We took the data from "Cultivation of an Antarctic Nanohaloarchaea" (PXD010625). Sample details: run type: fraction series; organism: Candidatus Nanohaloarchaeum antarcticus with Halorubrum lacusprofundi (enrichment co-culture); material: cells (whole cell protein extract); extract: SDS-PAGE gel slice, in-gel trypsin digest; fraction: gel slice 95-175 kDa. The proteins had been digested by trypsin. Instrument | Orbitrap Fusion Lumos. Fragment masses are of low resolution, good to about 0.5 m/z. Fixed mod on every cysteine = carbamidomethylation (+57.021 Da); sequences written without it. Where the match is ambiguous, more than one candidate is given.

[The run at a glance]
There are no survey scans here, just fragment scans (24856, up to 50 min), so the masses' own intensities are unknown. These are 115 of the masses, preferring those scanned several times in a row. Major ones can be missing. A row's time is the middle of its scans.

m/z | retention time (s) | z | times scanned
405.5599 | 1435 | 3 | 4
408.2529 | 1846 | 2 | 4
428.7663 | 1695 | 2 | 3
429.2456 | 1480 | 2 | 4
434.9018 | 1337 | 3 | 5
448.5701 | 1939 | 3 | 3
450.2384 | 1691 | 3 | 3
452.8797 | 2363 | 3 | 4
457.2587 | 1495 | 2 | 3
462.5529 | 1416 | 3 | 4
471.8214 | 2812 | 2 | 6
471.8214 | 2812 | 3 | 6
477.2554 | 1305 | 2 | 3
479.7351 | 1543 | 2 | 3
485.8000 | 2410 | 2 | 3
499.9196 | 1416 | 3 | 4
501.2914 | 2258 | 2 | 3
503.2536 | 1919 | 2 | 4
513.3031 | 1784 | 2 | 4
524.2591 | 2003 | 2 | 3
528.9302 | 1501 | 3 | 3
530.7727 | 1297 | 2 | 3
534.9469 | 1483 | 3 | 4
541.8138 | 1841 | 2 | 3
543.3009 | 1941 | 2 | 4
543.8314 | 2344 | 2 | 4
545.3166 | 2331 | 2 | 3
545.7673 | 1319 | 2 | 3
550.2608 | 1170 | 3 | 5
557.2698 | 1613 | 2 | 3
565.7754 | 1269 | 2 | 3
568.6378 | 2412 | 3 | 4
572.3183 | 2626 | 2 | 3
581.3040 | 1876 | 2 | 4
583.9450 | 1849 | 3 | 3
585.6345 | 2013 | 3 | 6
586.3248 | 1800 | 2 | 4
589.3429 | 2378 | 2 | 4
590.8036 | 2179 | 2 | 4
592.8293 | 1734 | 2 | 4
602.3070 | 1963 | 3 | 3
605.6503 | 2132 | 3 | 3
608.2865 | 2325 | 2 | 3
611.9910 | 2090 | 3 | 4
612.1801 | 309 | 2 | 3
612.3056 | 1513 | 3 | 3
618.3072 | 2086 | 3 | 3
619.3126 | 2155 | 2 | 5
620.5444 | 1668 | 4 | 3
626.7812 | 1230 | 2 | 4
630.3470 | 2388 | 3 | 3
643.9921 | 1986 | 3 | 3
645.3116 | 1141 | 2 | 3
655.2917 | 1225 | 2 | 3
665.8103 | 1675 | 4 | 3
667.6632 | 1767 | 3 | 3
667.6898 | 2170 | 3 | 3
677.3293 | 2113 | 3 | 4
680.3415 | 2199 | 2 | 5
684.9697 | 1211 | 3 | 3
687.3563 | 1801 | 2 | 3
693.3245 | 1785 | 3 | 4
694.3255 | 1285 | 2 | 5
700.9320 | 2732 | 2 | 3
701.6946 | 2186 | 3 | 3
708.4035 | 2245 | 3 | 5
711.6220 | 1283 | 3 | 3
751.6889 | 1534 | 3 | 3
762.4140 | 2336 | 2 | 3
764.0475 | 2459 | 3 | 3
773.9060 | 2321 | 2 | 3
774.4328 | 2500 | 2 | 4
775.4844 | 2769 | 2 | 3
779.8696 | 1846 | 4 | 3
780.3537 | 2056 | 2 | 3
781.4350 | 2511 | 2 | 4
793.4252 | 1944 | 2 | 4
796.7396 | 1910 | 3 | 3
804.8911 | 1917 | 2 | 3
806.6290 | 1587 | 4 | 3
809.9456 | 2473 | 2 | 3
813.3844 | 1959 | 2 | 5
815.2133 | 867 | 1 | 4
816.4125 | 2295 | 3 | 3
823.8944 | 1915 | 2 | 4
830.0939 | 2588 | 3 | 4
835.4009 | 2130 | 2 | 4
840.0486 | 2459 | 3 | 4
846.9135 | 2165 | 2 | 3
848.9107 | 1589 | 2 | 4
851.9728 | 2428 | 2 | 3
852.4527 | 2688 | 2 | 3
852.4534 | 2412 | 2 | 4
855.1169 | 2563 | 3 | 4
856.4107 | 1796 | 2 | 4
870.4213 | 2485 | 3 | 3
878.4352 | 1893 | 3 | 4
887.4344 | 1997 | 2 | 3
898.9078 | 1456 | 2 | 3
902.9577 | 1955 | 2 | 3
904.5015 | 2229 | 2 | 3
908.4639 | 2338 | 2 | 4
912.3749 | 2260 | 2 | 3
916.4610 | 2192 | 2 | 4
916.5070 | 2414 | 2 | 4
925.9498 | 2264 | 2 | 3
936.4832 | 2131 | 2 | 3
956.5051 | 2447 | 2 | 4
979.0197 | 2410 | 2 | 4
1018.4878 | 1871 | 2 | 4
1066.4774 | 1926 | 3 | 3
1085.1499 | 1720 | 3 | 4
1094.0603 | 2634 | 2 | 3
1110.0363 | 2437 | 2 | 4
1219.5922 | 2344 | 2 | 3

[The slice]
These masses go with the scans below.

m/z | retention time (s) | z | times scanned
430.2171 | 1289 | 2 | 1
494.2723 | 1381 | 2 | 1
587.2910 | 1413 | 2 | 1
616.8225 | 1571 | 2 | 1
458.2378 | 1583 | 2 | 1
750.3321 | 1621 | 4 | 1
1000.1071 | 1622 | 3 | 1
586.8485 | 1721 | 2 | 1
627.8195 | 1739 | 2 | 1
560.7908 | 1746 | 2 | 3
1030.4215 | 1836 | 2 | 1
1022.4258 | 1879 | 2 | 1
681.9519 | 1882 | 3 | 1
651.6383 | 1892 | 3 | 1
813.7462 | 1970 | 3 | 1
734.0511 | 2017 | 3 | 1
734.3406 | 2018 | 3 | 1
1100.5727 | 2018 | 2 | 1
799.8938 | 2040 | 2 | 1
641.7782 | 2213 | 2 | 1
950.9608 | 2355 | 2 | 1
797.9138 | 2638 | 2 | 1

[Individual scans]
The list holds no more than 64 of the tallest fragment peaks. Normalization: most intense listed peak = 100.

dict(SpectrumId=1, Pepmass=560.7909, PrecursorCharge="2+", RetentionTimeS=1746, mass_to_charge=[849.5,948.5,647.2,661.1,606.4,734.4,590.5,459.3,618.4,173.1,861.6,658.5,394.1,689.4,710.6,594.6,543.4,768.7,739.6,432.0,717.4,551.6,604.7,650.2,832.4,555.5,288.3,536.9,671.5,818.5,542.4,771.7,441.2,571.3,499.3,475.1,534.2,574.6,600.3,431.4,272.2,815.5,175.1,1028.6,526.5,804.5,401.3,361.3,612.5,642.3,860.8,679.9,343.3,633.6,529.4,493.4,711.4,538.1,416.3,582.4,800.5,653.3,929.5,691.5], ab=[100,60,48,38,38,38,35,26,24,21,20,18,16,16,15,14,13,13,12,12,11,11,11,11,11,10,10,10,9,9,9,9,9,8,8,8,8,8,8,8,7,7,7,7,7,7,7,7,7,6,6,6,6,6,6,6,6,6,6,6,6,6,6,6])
Peptide matches:
* TAVDQFGNIR - very high, 99%
Peak identities:
ion	m/z
y1 +R	175.1
y2 +I	288.3
y4 +GN	459.3
y5 +F	606.4
y6 +Q	734.4
y7 +D	849.5
y8 +V	948.5
b2 +TA	173.1
b3 +V	272.2
y4-H2O	441.2
y6-NH3	717.4
y7-NH3	832.4
b8-H2O	815.5
b9-NH3	929.5

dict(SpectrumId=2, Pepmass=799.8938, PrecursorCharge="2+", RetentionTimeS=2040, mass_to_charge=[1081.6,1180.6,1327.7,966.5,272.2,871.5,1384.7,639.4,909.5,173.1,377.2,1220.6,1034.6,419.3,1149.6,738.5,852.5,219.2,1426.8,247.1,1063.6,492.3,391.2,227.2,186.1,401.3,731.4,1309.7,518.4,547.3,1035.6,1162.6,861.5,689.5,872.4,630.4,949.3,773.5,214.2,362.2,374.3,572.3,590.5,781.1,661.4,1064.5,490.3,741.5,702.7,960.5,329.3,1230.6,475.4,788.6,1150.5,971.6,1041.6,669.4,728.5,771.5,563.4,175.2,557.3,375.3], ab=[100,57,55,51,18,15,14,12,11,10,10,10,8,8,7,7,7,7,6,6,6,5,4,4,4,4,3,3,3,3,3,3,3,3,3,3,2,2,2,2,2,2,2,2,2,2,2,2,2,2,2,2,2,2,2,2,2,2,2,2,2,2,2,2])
Peptide matches:
* TAVFVDGGNVFDTTR - very high, 99%
Peak identities:
ion	m/z
y1 +R	175.2
y3 +TT	377.2
y4 +D	492.3
y5 +F	639.4
y6 +V	738.5
y7 +N	852.5
y8 +G	909.5
y9 +G	966.5
y10 +D	1081.6
y11 +V	1180.6
y12 +F	1327.7
y13 +V	1426.8
b2 +TA	173.1
b3 +V	272.2
b4 +F	419.3
b5 +V	518.4
b9	861.5
b10 +V	960.5
y10-H2O	1063.6
y11-H2O	1162.6
y12-H2O	1309.7
b4-H2O	401.3
a4	391.2
a5	490.3

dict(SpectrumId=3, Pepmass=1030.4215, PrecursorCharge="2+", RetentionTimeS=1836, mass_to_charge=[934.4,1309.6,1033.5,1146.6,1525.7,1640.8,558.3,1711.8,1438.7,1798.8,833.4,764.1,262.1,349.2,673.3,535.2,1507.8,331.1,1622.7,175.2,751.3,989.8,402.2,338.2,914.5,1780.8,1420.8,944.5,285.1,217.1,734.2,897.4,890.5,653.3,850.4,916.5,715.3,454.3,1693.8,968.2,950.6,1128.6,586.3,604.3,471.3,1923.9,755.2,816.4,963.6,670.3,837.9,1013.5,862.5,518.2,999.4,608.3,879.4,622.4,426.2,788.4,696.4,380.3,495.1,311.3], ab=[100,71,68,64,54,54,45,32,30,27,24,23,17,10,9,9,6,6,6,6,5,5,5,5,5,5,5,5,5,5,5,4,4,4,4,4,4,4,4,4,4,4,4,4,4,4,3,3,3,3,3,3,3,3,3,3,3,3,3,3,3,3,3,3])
Peptide matches:
* M[+15.9949]NSADSEYLVTCDGYYR - very high, 99%
Peak identities:
ion	m/z
y1 +R	175.2
y2 +Y	338.2
y4 +GY	558.3
y5 +D	673.3
y6 +C	833.4
y7 +T	934.4
y8 +V	1033.5
y9 +L	1146.6
y10 +Y	1309.6
y11 +E	1438.7
y12 +S	1525.7
y13 +D	1640.8
y14 +A	1711.8
y15 +S	1798.8
b2 +M[+15.9949]N	262.1
b3 +S	349.2
b5 +AD	535.2
b6 +S	622.4
b7 +E	751.3
b8 +Y	914.5
y6-NH3	816.4
y7-H2O	916.5
y9-H2O	1128.6
y11-H2O	1420.8
y12-H2O	1507.8
y13-H2O	1622.7
y14-H2O	1693.8
y15-H2O	1780.8
b3-H2O	331.1
b4-H2O	402.2
b5-NH3	518.2
b6-H2O	604.3
b7-NH3	734.2
b8-NH3	897.4
a9	999.4

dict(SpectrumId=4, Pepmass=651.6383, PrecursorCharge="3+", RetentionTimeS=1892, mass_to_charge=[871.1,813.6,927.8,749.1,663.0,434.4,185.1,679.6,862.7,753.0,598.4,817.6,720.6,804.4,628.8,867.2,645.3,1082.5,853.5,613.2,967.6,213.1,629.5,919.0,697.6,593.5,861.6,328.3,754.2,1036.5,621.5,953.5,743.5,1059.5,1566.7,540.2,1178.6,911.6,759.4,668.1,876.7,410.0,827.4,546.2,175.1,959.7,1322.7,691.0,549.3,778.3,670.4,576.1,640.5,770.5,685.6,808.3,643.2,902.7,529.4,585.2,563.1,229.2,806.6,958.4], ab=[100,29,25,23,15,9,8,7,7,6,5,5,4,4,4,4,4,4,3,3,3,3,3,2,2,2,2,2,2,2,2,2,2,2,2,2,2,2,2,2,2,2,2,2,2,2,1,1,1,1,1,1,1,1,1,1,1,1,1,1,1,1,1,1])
Peptide matches:
* VLDEGDEAAADYREMLR - very high, 99%
Peak identities:
ion	m/z
y6	867.2
y6^2	434.4
y10^2	598.4
y11^2 +E	663.0
y12^2 +D	720.6
y13^2 +G	749.1
y14^2 +E	813.6
y15^2 +D	871.1
y16^2 +L	927.8
b2 +VL	213.1
b3 +D	328.3
y8-NH3	1036.5
y14-H2O^2	804.4
a2	185.1

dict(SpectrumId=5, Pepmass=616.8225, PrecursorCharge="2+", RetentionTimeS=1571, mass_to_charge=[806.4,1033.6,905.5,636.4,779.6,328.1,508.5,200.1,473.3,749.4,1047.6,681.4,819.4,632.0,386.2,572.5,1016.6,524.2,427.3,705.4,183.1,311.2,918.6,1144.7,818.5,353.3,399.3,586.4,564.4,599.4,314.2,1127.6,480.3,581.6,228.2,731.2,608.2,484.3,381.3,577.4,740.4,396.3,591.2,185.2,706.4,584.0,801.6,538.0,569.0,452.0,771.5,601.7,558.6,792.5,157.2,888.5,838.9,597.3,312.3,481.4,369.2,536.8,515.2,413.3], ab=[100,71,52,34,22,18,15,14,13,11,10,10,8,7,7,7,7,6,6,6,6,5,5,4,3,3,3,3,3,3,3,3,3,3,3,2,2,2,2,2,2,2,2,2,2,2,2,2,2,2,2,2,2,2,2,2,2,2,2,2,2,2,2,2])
Peptide matches: unidentified

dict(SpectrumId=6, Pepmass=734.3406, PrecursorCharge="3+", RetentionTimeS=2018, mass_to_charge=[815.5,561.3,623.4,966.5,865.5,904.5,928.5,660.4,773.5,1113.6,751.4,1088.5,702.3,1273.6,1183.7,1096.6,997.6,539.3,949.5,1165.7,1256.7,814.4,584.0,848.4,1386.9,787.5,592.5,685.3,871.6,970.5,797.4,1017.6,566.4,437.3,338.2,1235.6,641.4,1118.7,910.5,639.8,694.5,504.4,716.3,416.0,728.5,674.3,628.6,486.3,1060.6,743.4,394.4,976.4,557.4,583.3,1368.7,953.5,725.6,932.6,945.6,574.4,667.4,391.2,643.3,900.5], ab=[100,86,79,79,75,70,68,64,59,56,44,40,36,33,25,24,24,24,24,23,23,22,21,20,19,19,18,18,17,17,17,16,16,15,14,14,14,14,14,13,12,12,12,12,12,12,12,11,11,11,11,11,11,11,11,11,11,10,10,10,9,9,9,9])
Peptide matches:
* ANTHDYLLCFTNQGEVYR - very high, 99%
Peak identities:
ion	m/z
y2 +YR	338.2
y3 +V	437.3
y4 +E	566.4
y5 +G	623.4
y6 +Q	751.4
y7 +N	865.5
y8 +T	966.5
y9 +F	1113.6
y9^2	557.4
y10 +C	1273.6
b5	539.3
b6 +Y	702.3
b7 +L	815.5
b8 +L	928.5
b9 +C	1088.5
b10 +F	1235.6
b16^2	932.6
y7-NH3	848.4
y9-NH3	1096.6
y11-H2O	1368.7
b7-H2O	797.4
b8-H2O	910.5
a6	674.3
a8	900.5
prec-H2O^3	728.5

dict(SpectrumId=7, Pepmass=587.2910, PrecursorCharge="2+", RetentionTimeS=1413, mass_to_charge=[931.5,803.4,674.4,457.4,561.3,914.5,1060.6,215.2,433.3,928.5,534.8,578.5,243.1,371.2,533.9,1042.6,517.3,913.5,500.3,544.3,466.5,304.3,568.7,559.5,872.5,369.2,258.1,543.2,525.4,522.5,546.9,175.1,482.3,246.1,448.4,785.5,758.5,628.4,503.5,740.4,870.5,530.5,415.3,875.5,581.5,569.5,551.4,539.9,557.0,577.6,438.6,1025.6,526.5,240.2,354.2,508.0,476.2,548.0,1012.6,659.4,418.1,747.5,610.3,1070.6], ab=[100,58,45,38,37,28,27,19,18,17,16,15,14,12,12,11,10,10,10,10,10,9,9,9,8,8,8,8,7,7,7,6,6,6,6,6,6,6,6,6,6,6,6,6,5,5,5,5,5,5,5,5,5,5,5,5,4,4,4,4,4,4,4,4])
Peptide matches:
* LEQELQEER - very high, 99%
Peak identities:
ion	m/z
y1 +R	175.1
y2 +E	304.3
y3 +E	433.3
y4 +Q	561.3
y5 +L	674.4
y6 +E	803.4
y7 +Q	931.5
y7^2	466.5
y8 +E	1060.6
b2 +LE	243.1
b3 +Q	371.2
b4 +E	500.3
b7 +LQE	870.5
y3-H2O	415.3
y4-H2O	543.2
y4-NH3	544.3
y6-H2O	785.5
y7-H2O	913.5
y7-NH3	914.5
y7-H2O^2	457.4
y8-H2O	1042.6
b3-NH3	354.2
b4-H2O	482.3
a2	215.2
prec-H2O^2	578.5

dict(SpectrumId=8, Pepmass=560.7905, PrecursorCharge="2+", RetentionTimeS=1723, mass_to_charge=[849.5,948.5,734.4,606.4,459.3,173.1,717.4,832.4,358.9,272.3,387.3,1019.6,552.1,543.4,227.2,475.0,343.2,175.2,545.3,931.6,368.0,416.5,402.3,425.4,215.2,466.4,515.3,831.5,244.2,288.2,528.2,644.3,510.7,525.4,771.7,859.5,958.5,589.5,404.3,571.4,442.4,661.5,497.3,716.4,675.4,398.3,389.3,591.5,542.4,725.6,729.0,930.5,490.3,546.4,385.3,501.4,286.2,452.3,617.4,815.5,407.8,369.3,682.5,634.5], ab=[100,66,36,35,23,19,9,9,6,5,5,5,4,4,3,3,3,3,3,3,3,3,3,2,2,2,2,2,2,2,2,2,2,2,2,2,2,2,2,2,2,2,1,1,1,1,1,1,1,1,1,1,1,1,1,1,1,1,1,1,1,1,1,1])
Same precursor as scan 1 and at about the same time. The peaks in common include scan 1's b2, b3, y1, y4, y5, y6, y7 and y8.
Peptide matches:
* TAVDQFGNIR - very high, 99%
Peak identities:
ion	m/z
y1 +R	175.2
y3 +NI	402.3
y4 +G	459.3
y5 +F	606.4
y6 +Q	734.4
y6^2	368.0
y7 +D	849.5
y7^2	425.4
y8 +V	948.5
y8^2	475.0
y9 +A	1019.6
b2 +TA	173.1
b3 +V	272.3
b4 +D	387.3
b5 +Q	515.3
y6-NH3	717.4
y7-H2O	831.5
y7-NH3	832.4
y8-NH3	931.6
a3	244.2

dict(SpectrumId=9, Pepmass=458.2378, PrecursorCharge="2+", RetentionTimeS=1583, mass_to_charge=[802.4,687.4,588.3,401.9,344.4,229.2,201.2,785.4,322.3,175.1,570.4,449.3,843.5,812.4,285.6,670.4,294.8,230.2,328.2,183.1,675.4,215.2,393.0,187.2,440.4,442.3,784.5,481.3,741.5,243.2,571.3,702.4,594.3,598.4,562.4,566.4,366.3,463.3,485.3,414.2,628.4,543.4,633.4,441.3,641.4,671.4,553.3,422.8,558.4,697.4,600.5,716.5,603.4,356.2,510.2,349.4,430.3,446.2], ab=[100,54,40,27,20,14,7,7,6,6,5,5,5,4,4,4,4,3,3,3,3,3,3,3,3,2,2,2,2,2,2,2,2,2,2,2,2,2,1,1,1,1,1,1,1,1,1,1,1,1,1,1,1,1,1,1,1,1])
Peptide matches: unknown

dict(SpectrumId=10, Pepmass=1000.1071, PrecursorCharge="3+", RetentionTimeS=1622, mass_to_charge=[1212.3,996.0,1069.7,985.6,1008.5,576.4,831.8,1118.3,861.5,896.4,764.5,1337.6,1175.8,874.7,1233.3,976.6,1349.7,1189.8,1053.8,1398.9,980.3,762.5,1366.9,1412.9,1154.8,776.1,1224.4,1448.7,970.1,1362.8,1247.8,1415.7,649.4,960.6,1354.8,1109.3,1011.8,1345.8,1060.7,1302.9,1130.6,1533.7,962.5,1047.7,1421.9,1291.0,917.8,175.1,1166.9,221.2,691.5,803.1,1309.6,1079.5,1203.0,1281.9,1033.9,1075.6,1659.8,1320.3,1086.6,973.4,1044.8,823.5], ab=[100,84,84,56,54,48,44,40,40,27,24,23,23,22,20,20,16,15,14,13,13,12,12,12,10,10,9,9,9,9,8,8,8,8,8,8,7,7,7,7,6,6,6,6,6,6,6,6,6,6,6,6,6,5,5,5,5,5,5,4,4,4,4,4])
Peptide matches:
* TFERDDEDAEEGRVCNVDVADASGSVR - very high, 99%
Peak identities:
ion	m/z
y1 +R	175.1
y6	576.4
y7 +D	691.5
y8 +A	762.5
y9 +V	861.5
y10 +D	976.6
y11 +V	1075.6
y12 +N	1189.8
y13 +C	1349.7
y14 +V	1448.7
y15^2 +R	803.1
y16^2 +G	831.8
y18^2 +EE	960.6
y19^2 +A	996.0
y20^2 +D	1053.8
y21^2 +E	1118.3
y22^2 +D	1175.8
y23^2 +D	1233.3
y25^3 +ER	917.8
b5	649.4
b6 +D	764.5
b8 +ED	1008.5
b9 +A	1079.5
b11 +EE	1337.6
b13^2 +GR	776.1
b16^2 +VCN	962.5
b18^2 +VD	1069.7
b20^2 +VA	1154.8
b21^2 +D	1212.3
b22^2 +A	1247.8
b26^2	1412.9
y20-H2O^2	1044.8
y21-H2O^2	1109.3
y25-H2O^2	1366.9
b13-NH3	1533.7
b18-H2O^2	1060.7
b21-H2O^2	1203.0
a2	221.2
a11	1309.6
y17^2 or b15-H2O^2	896.4

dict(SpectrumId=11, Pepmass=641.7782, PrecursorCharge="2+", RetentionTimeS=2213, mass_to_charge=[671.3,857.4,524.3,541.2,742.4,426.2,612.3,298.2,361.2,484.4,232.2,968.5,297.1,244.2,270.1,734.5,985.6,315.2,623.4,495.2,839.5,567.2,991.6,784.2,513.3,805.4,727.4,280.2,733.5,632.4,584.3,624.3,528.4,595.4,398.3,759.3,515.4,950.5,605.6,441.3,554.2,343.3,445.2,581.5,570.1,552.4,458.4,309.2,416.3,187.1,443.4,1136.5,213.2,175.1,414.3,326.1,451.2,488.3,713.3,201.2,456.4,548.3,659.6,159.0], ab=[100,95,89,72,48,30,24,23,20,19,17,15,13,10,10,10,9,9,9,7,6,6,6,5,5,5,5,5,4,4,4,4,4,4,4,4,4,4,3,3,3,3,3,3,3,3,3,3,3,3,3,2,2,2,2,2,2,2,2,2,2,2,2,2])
Peptide matches:
* [-17.0265]-QWQDAFYEGR - very high, 99%
Peak identities:
ion	m/z
y1 +R	175.1
y2 +G	232.2
y3 +E	361.2
y4 +Y	524.3
y5 +F	671.3
y6 +A	742.4
y7 +D	857.4
y8 +Q	985.6
b2 +[-17.0265]-QW	298.2
b3 +Q	426.2
b4 +D	541.2
b5 +A	612.3
b6 +F	759.3
y3-H2O	343.3
y7-H2O	839.5
y8-NH3	968.5
y8-H2O^2	484.4
b2-H2O	280.2
a2	270.1
a3	398.3
a4	513.3
a5	584.3
immonium W	159.0

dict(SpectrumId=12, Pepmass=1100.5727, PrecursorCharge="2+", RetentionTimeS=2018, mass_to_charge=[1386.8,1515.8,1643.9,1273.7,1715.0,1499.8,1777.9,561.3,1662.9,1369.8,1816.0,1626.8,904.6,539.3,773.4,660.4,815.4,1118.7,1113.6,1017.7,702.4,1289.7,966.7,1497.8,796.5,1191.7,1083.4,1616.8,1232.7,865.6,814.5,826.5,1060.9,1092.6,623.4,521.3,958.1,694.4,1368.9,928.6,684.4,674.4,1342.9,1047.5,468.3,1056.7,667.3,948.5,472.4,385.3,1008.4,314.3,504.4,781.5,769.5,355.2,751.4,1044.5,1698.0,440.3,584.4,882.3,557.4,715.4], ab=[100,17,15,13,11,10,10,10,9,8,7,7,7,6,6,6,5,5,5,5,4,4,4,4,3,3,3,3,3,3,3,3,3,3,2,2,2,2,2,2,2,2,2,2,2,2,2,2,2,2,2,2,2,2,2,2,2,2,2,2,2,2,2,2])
Peptide matches:
* LVTATAQEPGNTLMLVGNGTGR - very high, 99%
Peak identities:
ion	m/z
y5	504.4
y6 +G	561.3
y7 +V	660.4
y8 +L	773.4
y9 +M	904.6
y10 +L	1017.7
y11 +T	1118.7
y12 +N	1232.7
y13 +G	1289.7
y14 +P	1386.8
y15 +E	1515.8
y16 +Q	1643.9
y17 +A	1715.0
y18 +T	1816.0
b3 +LVT	314.3
b4 +A	385.3
b6 +TA	557.4
b8 +QE	814.5
y14-H2O	1368.9
y14-NH3	1369.8
y15-H2O	1497.8
y16-NH3	1626.8
y17-NH3	1698.0
b5-H2O	468.3
b6-H2O	539.3
b8-H2O	796.5

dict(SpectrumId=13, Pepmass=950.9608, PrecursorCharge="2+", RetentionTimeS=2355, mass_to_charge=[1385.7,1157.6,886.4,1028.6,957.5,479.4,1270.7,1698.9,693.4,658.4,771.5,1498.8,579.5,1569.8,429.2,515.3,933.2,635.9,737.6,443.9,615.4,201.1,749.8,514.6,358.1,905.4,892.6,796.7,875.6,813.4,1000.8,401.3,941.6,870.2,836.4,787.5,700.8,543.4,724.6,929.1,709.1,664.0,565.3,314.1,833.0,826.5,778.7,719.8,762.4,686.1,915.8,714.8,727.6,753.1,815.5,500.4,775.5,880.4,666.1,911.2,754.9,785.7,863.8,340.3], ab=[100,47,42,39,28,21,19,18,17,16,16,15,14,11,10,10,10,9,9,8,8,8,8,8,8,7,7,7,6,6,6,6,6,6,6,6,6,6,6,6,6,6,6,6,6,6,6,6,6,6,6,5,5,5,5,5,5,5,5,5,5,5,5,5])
Peptide matches:
* REDAADLDAAELDIAELA - very high, 99%
Peak identities:
ion	m/z
b3 +RED	401.3
b5 +AA	543.4
b6 +D	658.4
b7 +L	771.5
b8 +D	886.4
b9 +A	957.5
b9^2	479.4
b10 +A	1028.6
b11 +E	1157.6
b11^2	579.5
b12 +L	1270.7
b12^2	635.9
b13 +D	1385.7
b13^2	693.4
b14 +I	1498.8
b15 +A	1569.8
b16 +E	1698.9
a5	515.3

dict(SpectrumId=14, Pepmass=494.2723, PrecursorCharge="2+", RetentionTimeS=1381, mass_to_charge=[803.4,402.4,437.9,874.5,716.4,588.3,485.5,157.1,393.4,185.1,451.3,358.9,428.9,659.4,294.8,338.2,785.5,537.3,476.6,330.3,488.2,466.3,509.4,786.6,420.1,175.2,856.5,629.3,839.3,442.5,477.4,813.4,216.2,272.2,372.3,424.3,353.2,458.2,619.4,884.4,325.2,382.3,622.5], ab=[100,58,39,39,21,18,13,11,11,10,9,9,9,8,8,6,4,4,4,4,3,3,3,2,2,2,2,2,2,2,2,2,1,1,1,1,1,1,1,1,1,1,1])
Peptide matches:
* LASGAHLYR - very high, 99%
Peak identities:
ion	m/z
y1 +R	175.2
y2 +Y	338.2
y3 +L	451.3
y4 +H	588.3
y4^2	294.8
y5 +A	659.4
y5^2	330.3
y6 +G	716.4
y6^2	358.9
y7 +S	803.4
y7^2	402.4
y8 +A	874.5
y8^2	437.9
b2 +LA	185.1
b3 +S	272.2
b6 +GAH	537.3
y7-H2O^2	393.4
y8-H2O	856.5
y8-H2O^2	428.9
b5-H2O	382.3
a6	509.4
a2 or y1-H2O	157.1
prec-H2O^2	485.5

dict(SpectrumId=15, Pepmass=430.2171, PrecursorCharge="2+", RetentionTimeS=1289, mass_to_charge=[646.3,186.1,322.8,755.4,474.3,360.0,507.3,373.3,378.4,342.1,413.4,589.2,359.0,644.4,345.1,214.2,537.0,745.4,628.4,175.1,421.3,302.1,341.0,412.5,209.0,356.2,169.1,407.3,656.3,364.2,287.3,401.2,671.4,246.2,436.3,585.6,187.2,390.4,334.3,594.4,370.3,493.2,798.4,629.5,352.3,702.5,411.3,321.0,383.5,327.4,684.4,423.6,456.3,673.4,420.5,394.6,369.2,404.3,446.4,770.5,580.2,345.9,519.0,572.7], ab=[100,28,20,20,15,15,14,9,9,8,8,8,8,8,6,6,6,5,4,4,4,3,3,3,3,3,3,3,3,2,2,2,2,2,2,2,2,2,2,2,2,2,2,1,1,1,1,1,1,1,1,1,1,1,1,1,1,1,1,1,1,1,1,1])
Peptide matches:
* NVGDEVAR - very high, 99%
Peak identities:
ion	m/z
y1 +R	175.1
y2 +A	246.2
y3 +V	345.1
y4 +E	474.3
y5 +D	589.2
y6 +G	646.3
y7 +V	745.4
y7^2	373.3
b2 +NV	214.2
y6-H2O	628.4
a2	186.1
prec-H2O^2	421.3
y6-H2O M+1	629.5

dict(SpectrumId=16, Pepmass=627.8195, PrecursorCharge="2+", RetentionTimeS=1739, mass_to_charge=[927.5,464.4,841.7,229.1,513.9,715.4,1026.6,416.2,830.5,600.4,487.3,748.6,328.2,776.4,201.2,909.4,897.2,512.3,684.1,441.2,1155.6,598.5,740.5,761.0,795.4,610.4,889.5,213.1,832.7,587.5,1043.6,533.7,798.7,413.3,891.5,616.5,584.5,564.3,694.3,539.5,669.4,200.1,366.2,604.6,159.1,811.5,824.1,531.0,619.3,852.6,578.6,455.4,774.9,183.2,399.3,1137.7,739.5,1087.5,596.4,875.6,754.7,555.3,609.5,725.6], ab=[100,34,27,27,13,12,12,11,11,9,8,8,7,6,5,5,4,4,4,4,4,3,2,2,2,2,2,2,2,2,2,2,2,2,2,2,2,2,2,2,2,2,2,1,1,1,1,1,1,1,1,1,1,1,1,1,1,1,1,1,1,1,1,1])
Peptide matches:
* VEVPDDLAPSGR - very high, 99%
Peak identities:
ion	m/z
y4	416.2
y5 +A	487.3
y6 +L	600.4
y7 +D	715.4
y8 +D	830.5
y9 +P	927.5
y9^2	464.4
y10 +V	1026.6
y10^2	513.9
y11 +E	1155.6
b2 +VE	229.1
b3 +V	328.2
y9-H2O	909.4
a2	201.2
a5	512.3
a7	740.5

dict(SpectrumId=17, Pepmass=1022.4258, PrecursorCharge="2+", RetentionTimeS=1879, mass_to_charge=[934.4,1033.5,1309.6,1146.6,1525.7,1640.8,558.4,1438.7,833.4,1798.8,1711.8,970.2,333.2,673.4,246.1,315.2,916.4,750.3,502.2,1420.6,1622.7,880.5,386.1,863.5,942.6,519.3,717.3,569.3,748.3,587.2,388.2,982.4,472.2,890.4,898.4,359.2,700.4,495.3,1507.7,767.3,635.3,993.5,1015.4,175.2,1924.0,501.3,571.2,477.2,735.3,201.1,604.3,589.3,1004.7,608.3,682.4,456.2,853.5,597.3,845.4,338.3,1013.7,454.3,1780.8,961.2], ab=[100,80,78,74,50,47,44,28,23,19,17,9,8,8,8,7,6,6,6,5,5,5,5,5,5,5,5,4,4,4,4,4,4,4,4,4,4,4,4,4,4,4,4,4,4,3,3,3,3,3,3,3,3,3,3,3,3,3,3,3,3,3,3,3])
Relative to scan 3, the neutral mass is about 15.99 Da lighter. Recurring here: that scan's y8, y9, y10, y11, y12, y13, y14 and y15. Shifted by that mass: scan 3's b2 to 246.1, b3 to 333.2, b5 to 519.3, b7 to 735.3, b8 to 898.4.
Peptide matches:
* MNSADSEYLVTCDGYYR - very high, 99%
Peak identities:
ion	m/z
y1 +R	175.2
y2 +Y	338.3
y4 +GY	558.4
y5 +D	673.4
y6 +C	833.4
y7 +T	934.4
y8 +V	1033.5
y9 +L	1146.6
y10 +Y	1309.6
y11 +E	1438.7
y12 +S	1525.7
y13 +D	1640.8
y14 +A	1711.8
y15 +S	1798.8
b2 +MN	246.1
b3 +S	333.2
b5 +AD	519.3
b7 +SE	735.3
b8 +Y	898.4
y7-H2O	916.4
y8-H2O	1015.4
y11-H2O	1420.6
y12-H2O	1507.7
y13-H2O	1622.7
y15-H2O	1780.8
b3-H2O	315.2
b4-H2O	386.1
b5-NH3	502.2
b6-NH3	589.3
b7-H2O	717.3
b8-H2O	880.5
b9-H2O	993.5

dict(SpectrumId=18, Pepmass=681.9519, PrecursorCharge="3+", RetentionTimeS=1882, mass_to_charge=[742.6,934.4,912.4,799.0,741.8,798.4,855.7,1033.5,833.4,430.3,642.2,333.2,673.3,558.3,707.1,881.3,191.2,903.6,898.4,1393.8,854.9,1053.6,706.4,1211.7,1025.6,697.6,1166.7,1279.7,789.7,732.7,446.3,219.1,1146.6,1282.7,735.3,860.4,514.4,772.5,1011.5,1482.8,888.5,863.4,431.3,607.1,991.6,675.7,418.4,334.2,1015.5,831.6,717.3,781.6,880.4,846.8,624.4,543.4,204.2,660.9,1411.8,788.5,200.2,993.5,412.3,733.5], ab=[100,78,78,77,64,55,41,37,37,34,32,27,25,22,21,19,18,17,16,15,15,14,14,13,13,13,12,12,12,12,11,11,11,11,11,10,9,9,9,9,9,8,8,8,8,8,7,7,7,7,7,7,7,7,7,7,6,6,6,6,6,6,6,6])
Same neutral mass as scan 17, in a different charge state and at about the same time. The peaks in common include that scan's b7, b8, y4, y5, y6, y7, y8 and y9.
Peptide matches:
* MNSADSEYLVTCDGYYR - high, 95%
Peak identities:
ion	m/z
y4	558.3
y5 +D	673.3
y6 +C	833.4
y7 +T	934.4
y8 +V	1033.5
y9 +L	1146.6
b3 +MNS	333.2
b7	735.3
b8 +Y	898.4
b9 +L	1011.5
b11 +VT	1211.7
b14^2 +CDG	772.5
y8-H2O	1015.5
b7-H2O	717.3
b8-H2O	880.4
b9-H2O	993.5

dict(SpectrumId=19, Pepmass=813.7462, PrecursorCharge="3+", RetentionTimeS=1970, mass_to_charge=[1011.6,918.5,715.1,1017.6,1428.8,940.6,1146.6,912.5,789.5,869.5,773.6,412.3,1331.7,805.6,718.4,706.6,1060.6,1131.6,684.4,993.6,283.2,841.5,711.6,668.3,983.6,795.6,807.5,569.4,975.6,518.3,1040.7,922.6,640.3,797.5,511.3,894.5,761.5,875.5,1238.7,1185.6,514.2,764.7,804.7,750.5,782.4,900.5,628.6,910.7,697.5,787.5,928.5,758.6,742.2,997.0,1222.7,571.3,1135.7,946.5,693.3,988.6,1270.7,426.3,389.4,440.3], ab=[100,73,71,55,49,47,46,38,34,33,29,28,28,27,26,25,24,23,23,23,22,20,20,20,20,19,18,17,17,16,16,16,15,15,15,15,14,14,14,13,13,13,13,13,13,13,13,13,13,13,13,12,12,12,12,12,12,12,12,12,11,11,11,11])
Peptide matches:
* VPGATIEGSGAAPGQEVEATVELEK - very high, 99%
Peak identities:
ion	m/z
y3 +LEK	389.4
y4 +E	518.3
y6 +TV	718.4
y7 +A	789.5
y8 +E	918.5
y9 +V	1017.6
y10 +E	1146.6
y12 +GQ	1331.7
y13 +P	1428.8
y13^2	715.1
y14^2 +A	750.5
b5	426.3
b7 +IE	668.3
b10 +GSG	869.5
b11 +A	940.6
b12 +A	1011.6
b17^2	761.5
y8-H2O	900.5
y16-H2O^2	805.6
b11-H2O	922.6
a6	511.3
a10	841.5

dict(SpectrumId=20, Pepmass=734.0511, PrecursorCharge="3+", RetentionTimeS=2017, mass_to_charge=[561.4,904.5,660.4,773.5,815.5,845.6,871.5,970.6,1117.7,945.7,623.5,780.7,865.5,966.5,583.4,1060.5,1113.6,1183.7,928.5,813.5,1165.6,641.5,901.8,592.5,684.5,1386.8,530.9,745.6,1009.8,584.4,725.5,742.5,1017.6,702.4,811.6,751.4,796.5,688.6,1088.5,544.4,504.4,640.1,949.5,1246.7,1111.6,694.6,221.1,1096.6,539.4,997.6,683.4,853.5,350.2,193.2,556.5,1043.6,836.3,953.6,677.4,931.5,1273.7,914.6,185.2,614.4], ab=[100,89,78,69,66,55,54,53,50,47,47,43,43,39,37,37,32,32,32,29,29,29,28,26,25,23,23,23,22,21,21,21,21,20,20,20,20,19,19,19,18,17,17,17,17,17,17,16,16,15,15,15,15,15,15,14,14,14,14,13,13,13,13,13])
The same neutral mass as scan 12, at another charge and at about the same time. The peaks in common include that scan's y5, y6, y7, y8, y9, y10 and y14.
Peptide matches:
* LVTATAQEPGNTLMLVGNGTGR - high, 90%
Peak identities:
ion	m/z
y5	504.4
y6 +G	561.4
y7 +V	660.4
y8 +L	773.5
y9 +M	904.5
y10 +L	1017.6
y14	1386.8
b4^2	193.2
b12	1183.7
b12^2	592.5
y16-H2O^2	813.5
b6-H2O	539.4
b8-H2O	796.5
b12-H2O	1165.6
b12-H2O^2	583.4
b13-H2O^2	640.1
b16-H2O^2	811.6
a2	185.2

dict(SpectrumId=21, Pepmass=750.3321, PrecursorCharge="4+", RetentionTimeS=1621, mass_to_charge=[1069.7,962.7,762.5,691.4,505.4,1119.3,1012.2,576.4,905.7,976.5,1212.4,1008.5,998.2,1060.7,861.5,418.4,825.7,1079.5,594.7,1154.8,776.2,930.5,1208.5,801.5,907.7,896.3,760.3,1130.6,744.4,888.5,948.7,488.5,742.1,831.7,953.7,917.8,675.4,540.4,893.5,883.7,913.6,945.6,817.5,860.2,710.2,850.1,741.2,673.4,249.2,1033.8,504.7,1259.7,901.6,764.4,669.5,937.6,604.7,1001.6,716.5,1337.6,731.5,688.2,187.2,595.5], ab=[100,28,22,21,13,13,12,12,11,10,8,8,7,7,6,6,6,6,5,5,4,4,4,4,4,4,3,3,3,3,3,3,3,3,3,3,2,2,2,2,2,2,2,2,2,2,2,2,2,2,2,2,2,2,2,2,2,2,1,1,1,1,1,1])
Same neutral mass as scan 10, in a different charge state and at about the same time. Recurring here: that scan's b20^2, b21^2, y6, y7, y8, y9, y10 and y16^2.
Peptide matches:
* TFERDDEDAEEGRVCNVDVADASGSVR - very high, 99%
Peak identities:
ion	m/z
y4	418.4
y5 +S	505.4
y6 +A	576.4
y7 +D	691.4
y8 +A	762.5
y9 +V	861.5
y10 +D	976.5
y13^2 +CNV	675.4
y16^2 +GRV	831.7
b2 +TF	249.2
b6	764.4
b7 +E	893.5
b8 +D	1008.5
b9 +A	1079.5
b9^2	540.4
b10 +E	1208.5
b11 +E	1337.6
b13^2 +GR	776.2
b14^2 +V	825.7
b15^2 +C	905.7
b16^2 +N	962.7
b17^2 +V	1012.2
b18^2 +D	1069.7
b19^2 +V	1119.3
b20^2 +A	1154.8
b21^2 +D	1212.4
y8-H2O	744.4

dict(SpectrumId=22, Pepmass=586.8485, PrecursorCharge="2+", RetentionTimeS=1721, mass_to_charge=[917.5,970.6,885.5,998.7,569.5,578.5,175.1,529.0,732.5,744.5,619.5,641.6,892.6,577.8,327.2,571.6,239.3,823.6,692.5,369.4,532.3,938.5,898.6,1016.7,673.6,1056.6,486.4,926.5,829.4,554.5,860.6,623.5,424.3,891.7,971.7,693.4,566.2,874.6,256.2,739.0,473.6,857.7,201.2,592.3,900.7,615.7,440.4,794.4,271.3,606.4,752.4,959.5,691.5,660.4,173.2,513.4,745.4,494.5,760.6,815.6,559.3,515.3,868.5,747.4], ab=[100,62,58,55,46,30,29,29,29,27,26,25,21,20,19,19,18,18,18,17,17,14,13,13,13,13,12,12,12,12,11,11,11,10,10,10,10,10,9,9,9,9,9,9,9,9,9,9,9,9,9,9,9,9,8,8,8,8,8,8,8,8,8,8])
Peptide matches:
* VRGQISPFIR - very high, 99%
Peak identities:
ion	m/z
y1 +R	175.1
y4 +PFI	532.3
y5 +S	619.5
y6 +I	732.5
y7 +Q	860.6
y8 +G	917.5
b2 +VR	256.2
b5 +GQI	554.5
b6 +S	641.6
b8 +PF	885.5
b9 +I	998.7
y2-NH3	271.3
y4-NH3	515.3
y9-NH3	1056.6
b2-NH3	239.3
b4-NH3	424.3
b6-H2O	623.5
b8-NH3	868.5
a9	970.6
prec-H2O^2	577.8

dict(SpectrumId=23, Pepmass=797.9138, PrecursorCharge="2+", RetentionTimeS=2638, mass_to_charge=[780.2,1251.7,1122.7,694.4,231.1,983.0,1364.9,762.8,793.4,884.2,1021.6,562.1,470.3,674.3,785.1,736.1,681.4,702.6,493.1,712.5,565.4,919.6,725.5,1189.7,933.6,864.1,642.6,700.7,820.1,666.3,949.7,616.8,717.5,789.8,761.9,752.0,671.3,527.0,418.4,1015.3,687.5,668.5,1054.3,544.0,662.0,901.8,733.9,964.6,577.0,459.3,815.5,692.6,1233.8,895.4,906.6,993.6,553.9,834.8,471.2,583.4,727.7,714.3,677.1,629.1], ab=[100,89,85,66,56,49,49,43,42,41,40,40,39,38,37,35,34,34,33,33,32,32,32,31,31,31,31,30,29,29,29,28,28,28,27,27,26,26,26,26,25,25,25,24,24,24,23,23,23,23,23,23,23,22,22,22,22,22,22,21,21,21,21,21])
Peptide matches:
* TEIETDLVEFLTGK - very high, 99%
Peak identities:
ion	m/z
y4	418.4
y5 +F	565.4
y6 +E	694.4
y7 +V	793.4
y8 +L	906.6
y9 +D	1021.6
y10 +T	1122.7
y10^2	562.1
y11 +E	1251.7
y12 +I	1364.9
b2 +TE	231.1
y11-H2O	1233.8
b6-H2O	671.3

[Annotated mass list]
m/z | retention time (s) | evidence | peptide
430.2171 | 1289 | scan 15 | NVGDEVAR
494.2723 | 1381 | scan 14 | LASGAHLYR
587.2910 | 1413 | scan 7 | LEQELQEER
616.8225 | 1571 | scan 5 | not assigned
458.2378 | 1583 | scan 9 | not assigned
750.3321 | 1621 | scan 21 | TFERDDEDAEEGRVCNVDVADASGSVR
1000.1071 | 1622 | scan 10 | TFERDDEDAEEGRVCNVDVADASGSVR
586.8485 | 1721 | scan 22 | VRGQISPFIR
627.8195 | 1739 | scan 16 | VEVPDDLAPSGR
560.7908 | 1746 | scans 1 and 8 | TAVDQFGNIR
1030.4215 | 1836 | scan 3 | M[+15.9949]NSADSEYLVTCDGYYR
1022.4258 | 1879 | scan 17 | MNSADSEYLVTCDGYYR
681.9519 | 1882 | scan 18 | MNSADSEYLVTCDGYYR
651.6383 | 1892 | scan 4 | VLDEGDEAAADYREMLR
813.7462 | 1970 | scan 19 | VPGATIEGSGAAPGQEVEATVELEK
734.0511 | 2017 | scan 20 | LVTATAQEPGNTLMLVGNGTGR
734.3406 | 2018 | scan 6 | ANTHDYLLCFTNQGEVYR
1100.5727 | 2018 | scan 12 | LVTATAQEPGNTLMLVGNGTGR
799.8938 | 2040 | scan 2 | TAVFVDGGNVFDTTR
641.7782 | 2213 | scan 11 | [-17.0265]-QWQDAFYEGR
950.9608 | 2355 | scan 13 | REDAADLDAAELDIAELA
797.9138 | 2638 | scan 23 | TEIETDLVEFLTGK